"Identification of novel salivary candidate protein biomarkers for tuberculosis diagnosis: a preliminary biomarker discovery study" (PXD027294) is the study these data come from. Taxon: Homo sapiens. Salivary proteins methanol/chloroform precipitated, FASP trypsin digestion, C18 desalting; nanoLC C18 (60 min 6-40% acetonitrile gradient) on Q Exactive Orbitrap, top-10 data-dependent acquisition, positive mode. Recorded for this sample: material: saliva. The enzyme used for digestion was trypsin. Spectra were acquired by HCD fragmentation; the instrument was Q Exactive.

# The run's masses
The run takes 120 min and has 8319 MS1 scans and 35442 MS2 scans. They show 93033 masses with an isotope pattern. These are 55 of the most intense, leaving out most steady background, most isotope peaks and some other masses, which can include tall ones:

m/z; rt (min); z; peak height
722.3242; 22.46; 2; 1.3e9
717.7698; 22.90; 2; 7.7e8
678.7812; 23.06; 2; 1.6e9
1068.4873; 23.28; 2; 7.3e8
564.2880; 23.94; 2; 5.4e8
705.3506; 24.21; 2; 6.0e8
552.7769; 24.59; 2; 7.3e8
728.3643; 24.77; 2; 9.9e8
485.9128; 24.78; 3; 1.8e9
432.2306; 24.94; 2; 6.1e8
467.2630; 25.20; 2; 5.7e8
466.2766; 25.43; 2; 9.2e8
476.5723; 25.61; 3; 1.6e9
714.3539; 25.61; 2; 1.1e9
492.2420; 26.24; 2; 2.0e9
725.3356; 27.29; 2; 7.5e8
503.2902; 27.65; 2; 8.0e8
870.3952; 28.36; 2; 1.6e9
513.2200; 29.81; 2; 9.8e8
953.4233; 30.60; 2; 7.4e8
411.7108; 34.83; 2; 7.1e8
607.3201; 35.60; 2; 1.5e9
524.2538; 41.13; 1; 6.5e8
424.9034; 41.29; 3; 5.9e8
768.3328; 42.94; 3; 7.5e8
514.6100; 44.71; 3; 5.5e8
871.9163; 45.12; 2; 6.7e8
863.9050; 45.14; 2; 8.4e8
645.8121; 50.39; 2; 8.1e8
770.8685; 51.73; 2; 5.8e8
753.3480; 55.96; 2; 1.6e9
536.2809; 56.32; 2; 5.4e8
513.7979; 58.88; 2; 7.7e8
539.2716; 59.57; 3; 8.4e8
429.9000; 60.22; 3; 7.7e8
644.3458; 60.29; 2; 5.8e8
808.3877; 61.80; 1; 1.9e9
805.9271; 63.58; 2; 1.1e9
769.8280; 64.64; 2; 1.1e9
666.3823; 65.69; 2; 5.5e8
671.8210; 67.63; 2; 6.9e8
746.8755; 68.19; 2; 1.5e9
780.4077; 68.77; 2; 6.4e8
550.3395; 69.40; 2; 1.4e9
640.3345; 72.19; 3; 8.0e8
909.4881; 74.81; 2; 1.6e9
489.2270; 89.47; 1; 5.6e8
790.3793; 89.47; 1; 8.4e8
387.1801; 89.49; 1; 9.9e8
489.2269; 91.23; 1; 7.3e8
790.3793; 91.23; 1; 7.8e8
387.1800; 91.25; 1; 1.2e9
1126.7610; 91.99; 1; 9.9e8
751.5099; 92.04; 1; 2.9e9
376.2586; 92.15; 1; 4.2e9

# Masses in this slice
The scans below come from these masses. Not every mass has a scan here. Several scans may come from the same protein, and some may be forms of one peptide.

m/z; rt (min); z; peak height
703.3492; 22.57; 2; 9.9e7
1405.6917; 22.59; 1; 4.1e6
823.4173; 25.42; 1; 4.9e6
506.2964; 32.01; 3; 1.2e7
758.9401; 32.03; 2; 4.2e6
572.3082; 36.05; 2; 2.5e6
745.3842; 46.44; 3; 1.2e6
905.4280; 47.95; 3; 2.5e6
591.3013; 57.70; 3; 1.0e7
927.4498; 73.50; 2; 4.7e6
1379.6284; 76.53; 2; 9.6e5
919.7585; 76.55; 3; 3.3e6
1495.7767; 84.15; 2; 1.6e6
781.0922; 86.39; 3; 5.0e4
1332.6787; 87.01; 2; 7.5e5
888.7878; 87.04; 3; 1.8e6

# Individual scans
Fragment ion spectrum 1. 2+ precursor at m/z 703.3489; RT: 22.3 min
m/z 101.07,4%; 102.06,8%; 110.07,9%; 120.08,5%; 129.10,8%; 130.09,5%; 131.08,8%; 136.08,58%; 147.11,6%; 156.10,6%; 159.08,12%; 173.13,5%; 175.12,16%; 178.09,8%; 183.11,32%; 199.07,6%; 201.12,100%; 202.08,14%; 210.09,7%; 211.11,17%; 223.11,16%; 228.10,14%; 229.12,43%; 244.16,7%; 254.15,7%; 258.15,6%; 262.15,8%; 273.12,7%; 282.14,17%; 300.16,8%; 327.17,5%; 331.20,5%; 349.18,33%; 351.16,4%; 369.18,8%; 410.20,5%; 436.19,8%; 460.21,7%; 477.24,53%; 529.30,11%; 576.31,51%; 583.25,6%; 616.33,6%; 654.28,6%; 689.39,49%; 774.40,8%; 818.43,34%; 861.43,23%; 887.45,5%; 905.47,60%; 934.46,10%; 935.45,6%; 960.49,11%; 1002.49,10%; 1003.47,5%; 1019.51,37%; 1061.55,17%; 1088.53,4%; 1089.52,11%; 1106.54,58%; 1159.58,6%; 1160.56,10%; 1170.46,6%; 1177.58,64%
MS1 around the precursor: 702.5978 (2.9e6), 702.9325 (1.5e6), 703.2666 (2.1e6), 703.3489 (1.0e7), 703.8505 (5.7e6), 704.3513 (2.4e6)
Best candidate: EVASNSELVQSSR (very strong, 99%)
Explained peaks: 201.12: a2, 1177.58: y11, 905.47: y8, 1106.54: y10, 477.24: y4, 576.31: y5, 689.39: y6, 229.12: b2, 1019.51: y9, 818.43: y7, 349.18: y3, 282.14: b3-H2O, 211.11: b2-H2O, 175.12: y1, 202.08: int(SN), 159.08: int(AS), 1089.52: y10-NH3, 1002.49: y9-NH3, 102.06: a1, 369.18: b4-H2O, 262.15: y2, 131.08: int(AS-CO), 300.16: b3, 460.21: y4-NH3, 273.12: int(ASN), 258.15: int(VAS), 1159.58: y11-H2O, 101.07: imm Q, 1088.53: y10-H2O

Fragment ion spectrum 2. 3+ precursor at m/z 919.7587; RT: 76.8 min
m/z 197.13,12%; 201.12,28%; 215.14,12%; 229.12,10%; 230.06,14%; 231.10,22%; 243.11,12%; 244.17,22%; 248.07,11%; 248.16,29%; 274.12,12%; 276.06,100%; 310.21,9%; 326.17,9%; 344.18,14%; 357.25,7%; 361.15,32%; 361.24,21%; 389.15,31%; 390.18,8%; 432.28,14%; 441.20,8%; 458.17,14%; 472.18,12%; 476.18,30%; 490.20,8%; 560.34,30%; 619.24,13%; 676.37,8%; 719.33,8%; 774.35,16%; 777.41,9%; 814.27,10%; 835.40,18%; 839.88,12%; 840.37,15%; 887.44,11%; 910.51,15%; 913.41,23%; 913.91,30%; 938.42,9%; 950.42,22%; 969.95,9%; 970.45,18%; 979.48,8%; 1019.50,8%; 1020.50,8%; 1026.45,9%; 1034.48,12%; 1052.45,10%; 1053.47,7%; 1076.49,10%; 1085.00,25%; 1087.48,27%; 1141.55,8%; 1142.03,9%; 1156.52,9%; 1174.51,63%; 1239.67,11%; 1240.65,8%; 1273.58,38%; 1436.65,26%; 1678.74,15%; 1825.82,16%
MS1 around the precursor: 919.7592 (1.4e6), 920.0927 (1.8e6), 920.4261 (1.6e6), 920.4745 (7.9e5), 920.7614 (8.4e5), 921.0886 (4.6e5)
Best candidate: SIC[+57.0215]DITEIFNQYVSHDC[+57.0215]DGAALTK (very strong, 99%)
Explained peaks: 276.06: int(C[+57.0215]D), 1174.51: y11, 1273.58: y12, 361.15: b3, 389.15: int(IC[+57.0215]D), 913.91: y16++ iso1, 476.18: b4, 560.34: y6, 248.16: y2, 201.12: b2, 1087.48: y10, 1436.65: y13, 1085.00: y19++, 913.41: y16++, 231.10: int(TE), 950.42: y9, 361.24: y3, 970.45: y17++ iso1, 835.40: y8, 774.35: y14-NH3++, 1825.82: y16, 1678.74: y15, 458.17: b4-H2O, 344.18: int(ITE), 432.28: y4, 215.14: int(IT), 274.12: int(IC[+57.0215]), 1034.48: y18++, 839.88: y15++, 243.11: int(NQ), 197.13: int(IT-H2O), 248.07: int(C[+57.0215]D-CO), 1076.49: y19-NH3++, 229.12: int(DI), 326.17: int(ITE-H2O), 969.95: y17++, 490.20: int(C[+57.0215]DIT), 390.18: int(FNQ)

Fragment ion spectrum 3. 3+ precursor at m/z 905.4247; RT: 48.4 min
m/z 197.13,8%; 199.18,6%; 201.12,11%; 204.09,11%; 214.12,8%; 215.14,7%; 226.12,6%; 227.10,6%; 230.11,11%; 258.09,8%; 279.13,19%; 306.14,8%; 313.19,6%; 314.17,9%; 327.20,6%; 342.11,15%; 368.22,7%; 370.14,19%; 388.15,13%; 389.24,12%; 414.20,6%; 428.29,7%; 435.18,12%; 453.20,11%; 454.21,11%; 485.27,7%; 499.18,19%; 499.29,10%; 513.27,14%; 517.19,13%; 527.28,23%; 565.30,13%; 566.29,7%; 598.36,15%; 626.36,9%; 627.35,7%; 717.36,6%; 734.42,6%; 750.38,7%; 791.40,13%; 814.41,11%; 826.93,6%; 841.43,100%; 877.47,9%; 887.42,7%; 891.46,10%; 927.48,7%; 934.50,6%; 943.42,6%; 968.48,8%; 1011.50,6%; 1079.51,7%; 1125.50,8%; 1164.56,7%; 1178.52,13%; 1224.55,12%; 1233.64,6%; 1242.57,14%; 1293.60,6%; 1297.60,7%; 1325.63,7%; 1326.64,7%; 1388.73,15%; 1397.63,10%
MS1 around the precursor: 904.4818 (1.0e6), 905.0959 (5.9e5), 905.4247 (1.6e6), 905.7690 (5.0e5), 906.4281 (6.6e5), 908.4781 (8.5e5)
Best candidate: TKPIWTRNPDDITNEEYGEFC[+57.0215]K via the M+1 peak (weak, 60%)
Explained peaks: 1242.57: y20++, 454.21: y3, 891.46: b15++, 499.29: b8++, 626.36: b5, 1297.60: y21-H2O++, 826.93: b14++, 327.20: b3

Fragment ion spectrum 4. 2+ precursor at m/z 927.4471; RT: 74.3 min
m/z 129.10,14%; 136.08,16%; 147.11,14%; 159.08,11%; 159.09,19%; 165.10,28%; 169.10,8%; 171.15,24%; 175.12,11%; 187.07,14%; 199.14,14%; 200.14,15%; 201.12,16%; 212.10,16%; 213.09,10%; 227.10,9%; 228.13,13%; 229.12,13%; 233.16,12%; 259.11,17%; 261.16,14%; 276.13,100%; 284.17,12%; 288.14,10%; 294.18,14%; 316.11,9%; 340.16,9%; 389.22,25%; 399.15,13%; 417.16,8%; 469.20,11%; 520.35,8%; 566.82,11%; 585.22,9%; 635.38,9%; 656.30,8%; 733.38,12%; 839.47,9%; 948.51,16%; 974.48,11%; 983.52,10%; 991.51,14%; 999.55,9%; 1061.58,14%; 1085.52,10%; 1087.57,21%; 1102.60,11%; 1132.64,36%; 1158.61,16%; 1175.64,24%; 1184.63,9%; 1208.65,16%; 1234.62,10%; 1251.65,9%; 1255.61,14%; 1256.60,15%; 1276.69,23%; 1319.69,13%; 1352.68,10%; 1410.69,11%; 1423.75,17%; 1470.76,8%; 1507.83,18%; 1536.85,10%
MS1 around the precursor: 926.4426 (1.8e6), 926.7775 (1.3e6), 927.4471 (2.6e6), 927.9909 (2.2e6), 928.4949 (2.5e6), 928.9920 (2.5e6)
Best candidate: DAETWFLSK[+43.0058]TEELNK (moderate, 70%)
Explained peaks: 1087.57: y9-NH3, 159.09: imm W, 187.07: b2, 261.16: y2, 129.10: y1-H2O, 991.51: y8, 147.11: y1, 399.15: b4-H2O, 733.38: y6, 974.48: y8-NH3, 159.08: a2, 1234.62: y10-NH3, 316.11: b3, 585.22: b5-H2O, 1251.65: y10, 417.16: b4

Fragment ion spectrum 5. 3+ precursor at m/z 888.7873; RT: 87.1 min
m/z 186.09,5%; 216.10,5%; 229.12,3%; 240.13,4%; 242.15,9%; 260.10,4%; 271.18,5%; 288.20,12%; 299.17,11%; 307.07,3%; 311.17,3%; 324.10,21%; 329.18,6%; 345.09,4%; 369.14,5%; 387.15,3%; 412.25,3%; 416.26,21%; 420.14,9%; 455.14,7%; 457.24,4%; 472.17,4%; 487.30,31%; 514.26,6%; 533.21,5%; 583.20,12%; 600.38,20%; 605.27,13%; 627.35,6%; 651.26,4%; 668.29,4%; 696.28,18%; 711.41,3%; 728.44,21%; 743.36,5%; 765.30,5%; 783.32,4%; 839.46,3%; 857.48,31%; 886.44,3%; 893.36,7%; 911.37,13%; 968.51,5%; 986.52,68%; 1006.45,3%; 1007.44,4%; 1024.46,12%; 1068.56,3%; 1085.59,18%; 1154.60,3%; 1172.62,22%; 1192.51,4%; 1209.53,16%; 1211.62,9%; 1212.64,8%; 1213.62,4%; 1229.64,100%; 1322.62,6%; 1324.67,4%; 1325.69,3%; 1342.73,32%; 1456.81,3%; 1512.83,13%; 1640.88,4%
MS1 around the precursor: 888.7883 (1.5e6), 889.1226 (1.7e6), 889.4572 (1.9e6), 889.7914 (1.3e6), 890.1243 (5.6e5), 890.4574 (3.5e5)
Best candidate: YC[+57.0215]MQLSQIQGLIGSVEEQLAQLR (very strong, 99%)
Explained peaks: 1229.64: y11, 986.52: y8, 1342.73: y12, 857.48: y7, 487.30: y4, 1172.62: y10, 324.10: b2, 728.44: y6, 416.26: y3, 600.38: y5, 696.28: b5, 1085.59: y9, 1209.53: b10, 911.37: b7, 1512.83: y14, 583.20: b4, 288.20: y2, 1024.46: b8, 299.17: int(IQG), 420.14: int(C[+57.0215]MQ), 242.15: int(QL), 893.36: b7-H2O, 455.14: b3, 329.18: int(QLS), 1322.62: b11, 369.14: int(EEQ-H2O), 186.09: int(QG), 968.51: y8-H2O, 271.18: y2-NH3, 216.10: int(SQ), 765.30: b6-H2O, 783.32: b6, 668.29: a5, 1192.51: b10-NH3, 260.10: int(MQ), 1640.88: y15, 457.24: int(QLSQ), 1154.60: y10-H2O, 711.41: y6-NH3, 1325.69: y12-NH3, 229.12: int(VE), 1068.56: y9-NH3, 1006.45: b8-H2O, 311.17: int(QLS-H2O), 412.25: int(IQGL), 839.46: y7-H2O, 387.15: int(EEQ)

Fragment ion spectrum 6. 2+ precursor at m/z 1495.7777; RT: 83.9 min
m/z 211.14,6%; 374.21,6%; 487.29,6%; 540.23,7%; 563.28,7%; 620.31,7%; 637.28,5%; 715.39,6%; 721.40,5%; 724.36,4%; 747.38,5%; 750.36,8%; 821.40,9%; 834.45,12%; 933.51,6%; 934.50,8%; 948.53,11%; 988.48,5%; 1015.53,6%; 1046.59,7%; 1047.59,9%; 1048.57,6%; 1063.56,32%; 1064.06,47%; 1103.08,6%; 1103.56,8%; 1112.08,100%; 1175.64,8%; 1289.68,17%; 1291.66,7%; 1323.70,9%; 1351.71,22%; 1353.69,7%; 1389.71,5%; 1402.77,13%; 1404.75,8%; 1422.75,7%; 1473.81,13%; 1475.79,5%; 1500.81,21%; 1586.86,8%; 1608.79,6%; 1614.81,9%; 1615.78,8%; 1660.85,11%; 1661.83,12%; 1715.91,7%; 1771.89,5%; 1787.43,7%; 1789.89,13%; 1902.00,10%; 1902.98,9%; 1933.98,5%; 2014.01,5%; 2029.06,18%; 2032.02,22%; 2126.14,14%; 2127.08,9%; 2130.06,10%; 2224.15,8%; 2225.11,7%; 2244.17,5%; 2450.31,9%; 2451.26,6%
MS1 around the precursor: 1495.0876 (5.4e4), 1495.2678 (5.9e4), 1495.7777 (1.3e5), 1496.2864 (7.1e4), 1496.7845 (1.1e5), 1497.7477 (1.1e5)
Best candidate: LMEPIYLVEIQ[+0.9840]C[+57.0215]PEQVVGGIYGVLNR (strong, 85%); LMEPIYLVEIQC[+57.0215]PEQ[+0.9840]VVGGIYGVLNR (very weak, 5%)
Too few site-determining ions to place the modification firmly.
Explained peaks, assuming the first: 2032.02: y18, 1500.81: y14, 1789.89: y16, 948.53: y9, 1660.85: y15, 1902.98: y17, 1047.59: y10, 747.38: b6, 2244.17: y20, 1771.89: y16-H2O, 721.40: y6, 2014.01: y18-H2O

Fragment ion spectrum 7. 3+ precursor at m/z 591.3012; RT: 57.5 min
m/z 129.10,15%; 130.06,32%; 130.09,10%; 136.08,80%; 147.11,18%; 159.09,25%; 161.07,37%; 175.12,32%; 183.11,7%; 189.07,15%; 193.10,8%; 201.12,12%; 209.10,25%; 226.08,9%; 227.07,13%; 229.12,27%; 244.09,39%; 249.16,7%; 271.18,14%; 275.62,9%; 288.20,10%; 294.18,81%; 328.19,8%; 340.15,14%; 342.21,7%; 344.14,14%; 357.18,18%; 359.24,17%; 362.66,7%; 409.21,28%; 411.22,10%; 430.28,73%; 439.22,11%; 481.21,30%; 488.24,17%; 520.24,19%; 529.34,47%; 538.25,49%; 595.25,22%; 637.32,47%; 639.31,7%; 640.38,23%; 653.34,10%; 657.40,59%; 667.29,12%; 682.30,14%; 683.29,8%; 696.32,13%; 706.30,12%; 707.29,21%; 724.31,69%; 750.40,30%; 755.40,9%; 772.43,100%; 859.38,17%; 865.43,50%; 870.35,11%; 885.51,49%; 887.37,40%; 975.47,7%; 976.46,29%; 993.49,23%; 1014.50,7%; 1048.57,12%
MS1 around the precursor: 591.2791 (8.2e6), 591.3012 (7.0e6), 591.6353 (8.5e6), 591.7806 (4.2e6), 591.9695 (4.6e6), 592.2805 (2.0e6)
Best candidate: HATGNWGYLDQVAALR (very strong, 99%)
Explained peaks: 772.43: y7, 136.08: imm Y, 430.28: y4, 724.31: b7, 657.40: y6, 885.51: y8, 529.34: y5, 887.37: b8, 244.09: int(DQ), 175.12: y1, 481.21: b5, 229.12: int(LD), 209.10: b2, 159.09: imm W, 640.38: y6-NH3, 707.29: b7-NH3, 520.24: int(YLDQ), 357.18: int(LDQ), 359.24: y3, 859.38: a8, 271.18: y2-NH3, 696.32: a7, 1048.57: y9, 706.30: b7-H2O, 667.29: b6, 201.12: int(LD-CO), 870.35: b8-NH3, 288.20: y2, 755.40: y7-NH3, 362.66: b7++, 342.21: y3-NH3
Another precursor seems to contribute: GMQDLVEDFK/2 at m/z 591.28, with 147.11: y1, 189.07: b2, 294.18: y2, 409.21: y3, 538.25: y4, 637.32: y5, 750.40: y6, 865.43: y7, 993.49: y8

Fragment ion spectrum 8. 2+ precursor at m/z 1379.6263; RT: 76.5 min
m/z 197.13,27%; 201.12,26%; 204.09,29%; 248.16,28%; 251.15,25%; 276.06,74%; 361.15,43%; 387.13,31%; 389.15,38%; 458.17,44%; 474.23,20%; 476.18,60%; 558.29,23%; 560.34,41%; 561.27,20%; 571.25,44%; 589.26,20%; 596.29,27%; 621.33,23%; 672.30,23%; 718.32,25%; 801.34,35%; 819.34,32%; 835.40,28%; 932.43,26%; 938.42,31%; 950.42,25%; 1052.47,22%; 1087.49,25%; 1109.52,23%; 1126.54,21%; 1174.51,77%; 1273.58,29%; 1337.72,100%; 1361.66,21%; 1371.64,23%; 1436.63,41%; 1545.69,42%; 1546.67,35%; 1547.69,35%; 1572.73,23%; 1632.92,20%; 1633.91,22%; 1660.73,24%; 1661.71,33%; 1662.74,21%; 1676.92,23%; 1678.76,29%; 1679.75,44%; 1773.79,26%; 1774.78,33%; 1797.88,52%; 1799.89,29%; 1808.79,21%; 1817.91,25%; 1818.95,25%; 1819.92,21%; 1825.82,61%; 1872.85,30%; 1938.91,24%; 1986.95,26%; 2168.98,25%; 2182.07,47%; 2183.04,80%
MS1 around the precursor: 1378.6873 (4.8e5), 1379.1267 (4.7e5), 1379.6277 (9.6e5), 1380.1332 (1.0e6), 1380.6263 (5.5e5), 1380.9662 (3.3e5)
Best candidate: SIC[+57.0215]DITEIFNQYVSHDC[+57.0215]DGAALTK via the M+1 peak (very strong, 99%)
Explained peaks: 1174.51: y11, 276.06: int(C[+57.0215]D), 1825.82: y16, 476.18: b4, 458.17: b4-H2O, 571.25: b5-H2O, 1679.75: y15 iso1, 361.15: b3, 1436.63: y13, 560.34: y6, 389.15: int(IC[+57.0215]D), 801.34: b7-H2O, 1547.69: y14-NH3, 1661.71: y15-NH3, 819.34: b7, 1273.58: y12, 1678.76: y15, 248.16: y2, 835.40: y8, 201.12: b2, 932.43: b8, 1087.49: y10, 950.42: y9, 2168.98: y19, 1938.91: y17, 1660.73: y15-H2O, 672.30: b6-H2O, 1808.79: y16-NH3, 561.27: a5, 589.26: b5

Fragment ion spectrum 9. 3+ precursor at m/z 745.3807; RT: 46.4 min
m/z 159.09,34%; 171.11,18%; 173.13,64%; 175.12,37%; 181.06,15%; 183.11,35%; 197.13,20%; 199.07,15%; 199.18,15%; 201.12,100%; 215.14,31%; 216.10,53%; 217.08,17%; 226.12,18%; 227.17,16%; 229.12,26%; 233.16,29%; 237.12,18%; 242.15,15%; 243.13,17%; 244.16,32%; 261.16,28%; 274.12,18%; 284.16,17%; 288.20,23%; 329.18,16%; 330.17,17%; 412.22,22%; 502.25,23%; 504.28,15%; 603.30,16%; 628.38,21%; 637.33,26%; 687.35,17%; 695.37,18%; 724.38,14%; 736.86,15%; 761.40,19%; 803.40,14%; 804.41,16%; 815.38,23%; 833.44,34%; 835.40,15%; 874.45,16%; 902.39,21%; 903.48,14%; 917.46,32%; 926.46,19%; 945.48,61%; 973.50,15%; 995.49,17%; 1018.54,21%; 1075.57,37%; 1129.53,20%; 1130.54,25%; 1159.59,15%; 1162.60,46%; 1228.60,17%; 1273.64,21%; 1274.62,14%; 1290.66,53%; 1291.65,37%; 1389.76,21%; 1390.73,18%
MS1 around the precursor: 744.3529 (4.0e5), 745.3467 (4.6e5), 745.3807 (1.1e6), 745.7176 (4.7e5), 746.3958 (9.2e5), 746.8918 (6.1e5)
Best candidate: E[+14.0157]VASNSELVQSSRSEVTELR (very weak, 35%)
Explained peaks: 175.12: y1, 1291.65: y11, 833.44: y7, 917.46: y16++, 215.14: a2, 637.33: y11-H2O++, 288.20: y2, 1273.64: y11-H2O, 926.46: b9-NH3, 1390.73: y12, 243.13: b2, 687.35: y12-NH3++, 330.17: int(SEL), 1274.62: y11-NH3

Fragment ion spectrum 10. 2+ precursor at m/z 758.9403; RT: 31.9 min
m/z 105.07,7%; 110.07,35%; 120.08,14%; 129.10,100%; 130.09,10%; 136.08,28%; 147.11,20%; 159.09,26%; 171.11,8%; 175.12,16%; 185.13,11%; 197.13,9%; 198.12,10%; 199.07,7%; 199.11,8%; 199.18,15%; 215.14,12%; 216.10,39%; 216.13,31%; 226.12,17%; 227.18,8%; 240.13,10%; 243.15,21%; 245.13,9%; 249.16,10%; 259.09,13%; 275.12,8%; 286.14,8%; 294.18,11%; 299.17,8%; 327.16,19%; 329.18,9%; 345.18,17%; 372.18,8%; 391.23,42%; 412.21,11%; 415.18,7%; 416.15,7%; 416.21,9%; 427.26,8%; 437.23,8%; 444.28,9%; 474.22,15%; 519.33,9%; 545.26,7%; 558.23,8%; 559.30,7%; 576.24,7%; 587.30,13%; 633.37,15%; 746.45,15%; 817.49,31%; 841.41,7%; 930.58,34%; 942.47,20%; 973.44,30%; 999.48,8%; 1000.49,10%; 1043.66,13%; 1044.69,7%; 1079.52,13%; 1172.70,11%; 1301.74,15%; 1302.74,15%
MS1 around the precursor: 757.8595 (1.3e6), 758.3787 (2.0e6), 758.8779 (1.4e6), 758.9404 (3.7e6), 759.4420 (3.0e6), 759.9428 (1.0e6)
Best candidate: SKEEILAINKPFK (very strong, 99%)
Explained peaks: 129.10: y1-H2O, 391.23: y3, 930.58: y8, 817.49: y7, 216.13: b2, 147.11: y1, 327.16: b3-H2O, 345.18: b3, 1302.74: y11 iso1, 746.45: y6, 1301.74: y11, 633.37: y5, 474.22: b4, 120.08: imm F, 1043.66: y9, 587.30: b5, 1172.70: y10, 294.18: y2, 198.12: b2-H2O, 130.09: y1-NH3, 519.33: y4, 427.26: int(EILA), 299.17: int(AIN), 372.18: int(EEI), 199.11: b2-NH3, 559.30: a5

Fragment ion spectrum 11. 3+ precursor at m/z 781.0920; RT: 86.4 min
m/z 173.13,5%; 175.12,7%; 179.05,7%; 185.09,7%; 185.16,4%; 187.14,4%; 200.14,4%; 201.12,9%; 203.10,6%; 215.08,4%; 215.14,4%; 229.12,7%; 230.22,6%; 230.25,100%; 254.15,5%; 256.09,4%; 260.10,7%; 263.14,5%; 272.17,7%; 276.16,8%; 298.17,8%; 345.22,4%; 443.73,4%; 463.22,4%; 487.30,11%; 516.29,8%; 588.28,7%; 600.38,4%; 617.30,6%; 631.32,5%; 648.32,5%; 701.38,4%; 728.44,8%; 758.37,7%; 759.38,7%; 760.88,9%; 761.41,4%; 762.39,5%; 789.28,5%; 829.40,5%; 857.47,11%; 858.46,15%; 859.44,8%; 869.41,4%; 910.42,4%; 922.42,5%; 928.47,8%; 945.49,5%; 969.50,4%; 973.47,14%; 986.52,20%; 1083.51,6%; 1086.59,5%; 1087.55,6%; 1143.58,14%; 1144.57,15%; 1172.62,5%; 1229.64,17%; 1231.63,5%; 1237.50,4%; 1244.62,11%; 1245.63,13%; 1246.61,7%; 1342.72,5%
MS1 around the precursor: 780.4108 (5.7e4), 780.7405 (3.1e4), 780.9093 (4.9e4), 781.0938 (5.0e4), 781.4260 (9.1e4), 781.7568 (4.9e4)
Against scan 5, this peptide measures about 323.09 Da lighter. Recurring here: scan 5's y4, y5, y6, y7, y8, y10, y11 and y12. Shifted by that mass: scan 5's b4 to 260.10 (b2 here), b7 to 588.28 (b5 here).
Best candidate: MQLSQIQGLIGSVEEQLAQLR (very strong, 99%)
Explained peaks: 986.52: y8, 1229.64: y11, 857.47: y7, 487.30: y4, 728.44: y6, 260.10: b2, 175.12: y1, 588.28: b5, 1172.62: y10, 1342.72: y12, 869.41: b8-NH3, 600.38: y5, 969.50: y8-NH3

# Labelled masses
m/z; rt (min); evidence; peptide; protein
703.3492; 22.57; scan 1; EVASNSELVQSSR; KRT16 (or a close relative), a contaminant
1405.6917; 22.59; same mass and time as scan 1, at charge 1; EVASNSELVQSSR; KRT16 (or a close relative), a contaminant
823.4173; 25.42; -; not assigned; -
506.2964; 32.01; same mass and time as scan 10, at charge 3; SKEEILAINKPFK; CES2
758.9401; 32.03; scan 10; SKEEILAINKPFK; CES2
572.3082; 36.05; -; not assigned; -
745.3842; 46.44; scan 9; E[+14.0157]VASNSELVQSSRSEVTELR (only a guess); KRT16 (or a close relative), a contaminant, if the peptide is right
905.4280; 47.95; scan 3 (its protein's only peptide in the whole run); TKPIWTRNPDDITNEEYGEFC[+57.0215]K via the M+1 peak (uncertain); HSP90AA2P, if the peptide is right (rests on one peptide)
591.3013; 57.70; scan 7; HATGNWGYLDQVAALR; CES2
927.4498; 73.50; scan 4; DAETWFLSK[+43.0058]TEELNK (uncertain); KRT16 (or a close relative), a contaminant, if the peptide is right
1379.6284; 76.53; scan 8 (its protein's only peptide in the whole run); SIC[+57.0215]DITEIFNQYVSHDC[+57.0215]DGAALTK via the M+1 peak; TCHH (rests on one peptide)
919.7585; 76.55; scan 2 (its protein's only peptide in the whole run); SIC[+57.0215]DITEIFNQYVSHDC[+57.0215]DGAALTK; TCHH (rests on one peptide)
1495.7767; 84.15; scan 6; LMEPIYLVEIQ[+0.9840]C[+57.0215]PEQVVGGIYGVLNR (site uncertain); EEF2
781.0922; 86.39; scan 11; MQLSQIQGLIGSVEEQLAQLR; KRT16 (or a close relative), a contaminant
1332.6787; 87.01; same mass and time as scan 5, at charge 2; YC[+57.0215]MQLSQIQGLIGSVEEQLAQLR; KRT16 (or a close relative), a contaminant
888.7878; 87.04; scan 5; YC[+57.0215]MQLSQIQGLIGSVEEQLAQLR; KRT16 (or a close relative), a contaminant

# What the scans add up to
- Scans 1, 5 and 11: 3 peptides of Keratin, type I cytoskeletal 16 (KRT16, P08779), a common contaminant. These scans cover residues 318-330 and 368-390 of its 473 residues. Scans 4 and 9 may belong here too.
- Scans 7 and 10: 2 peptides of Cocaine esterase (CES2, O00748). These scans cover residues 191-206 and 296-308 of its 559 residues.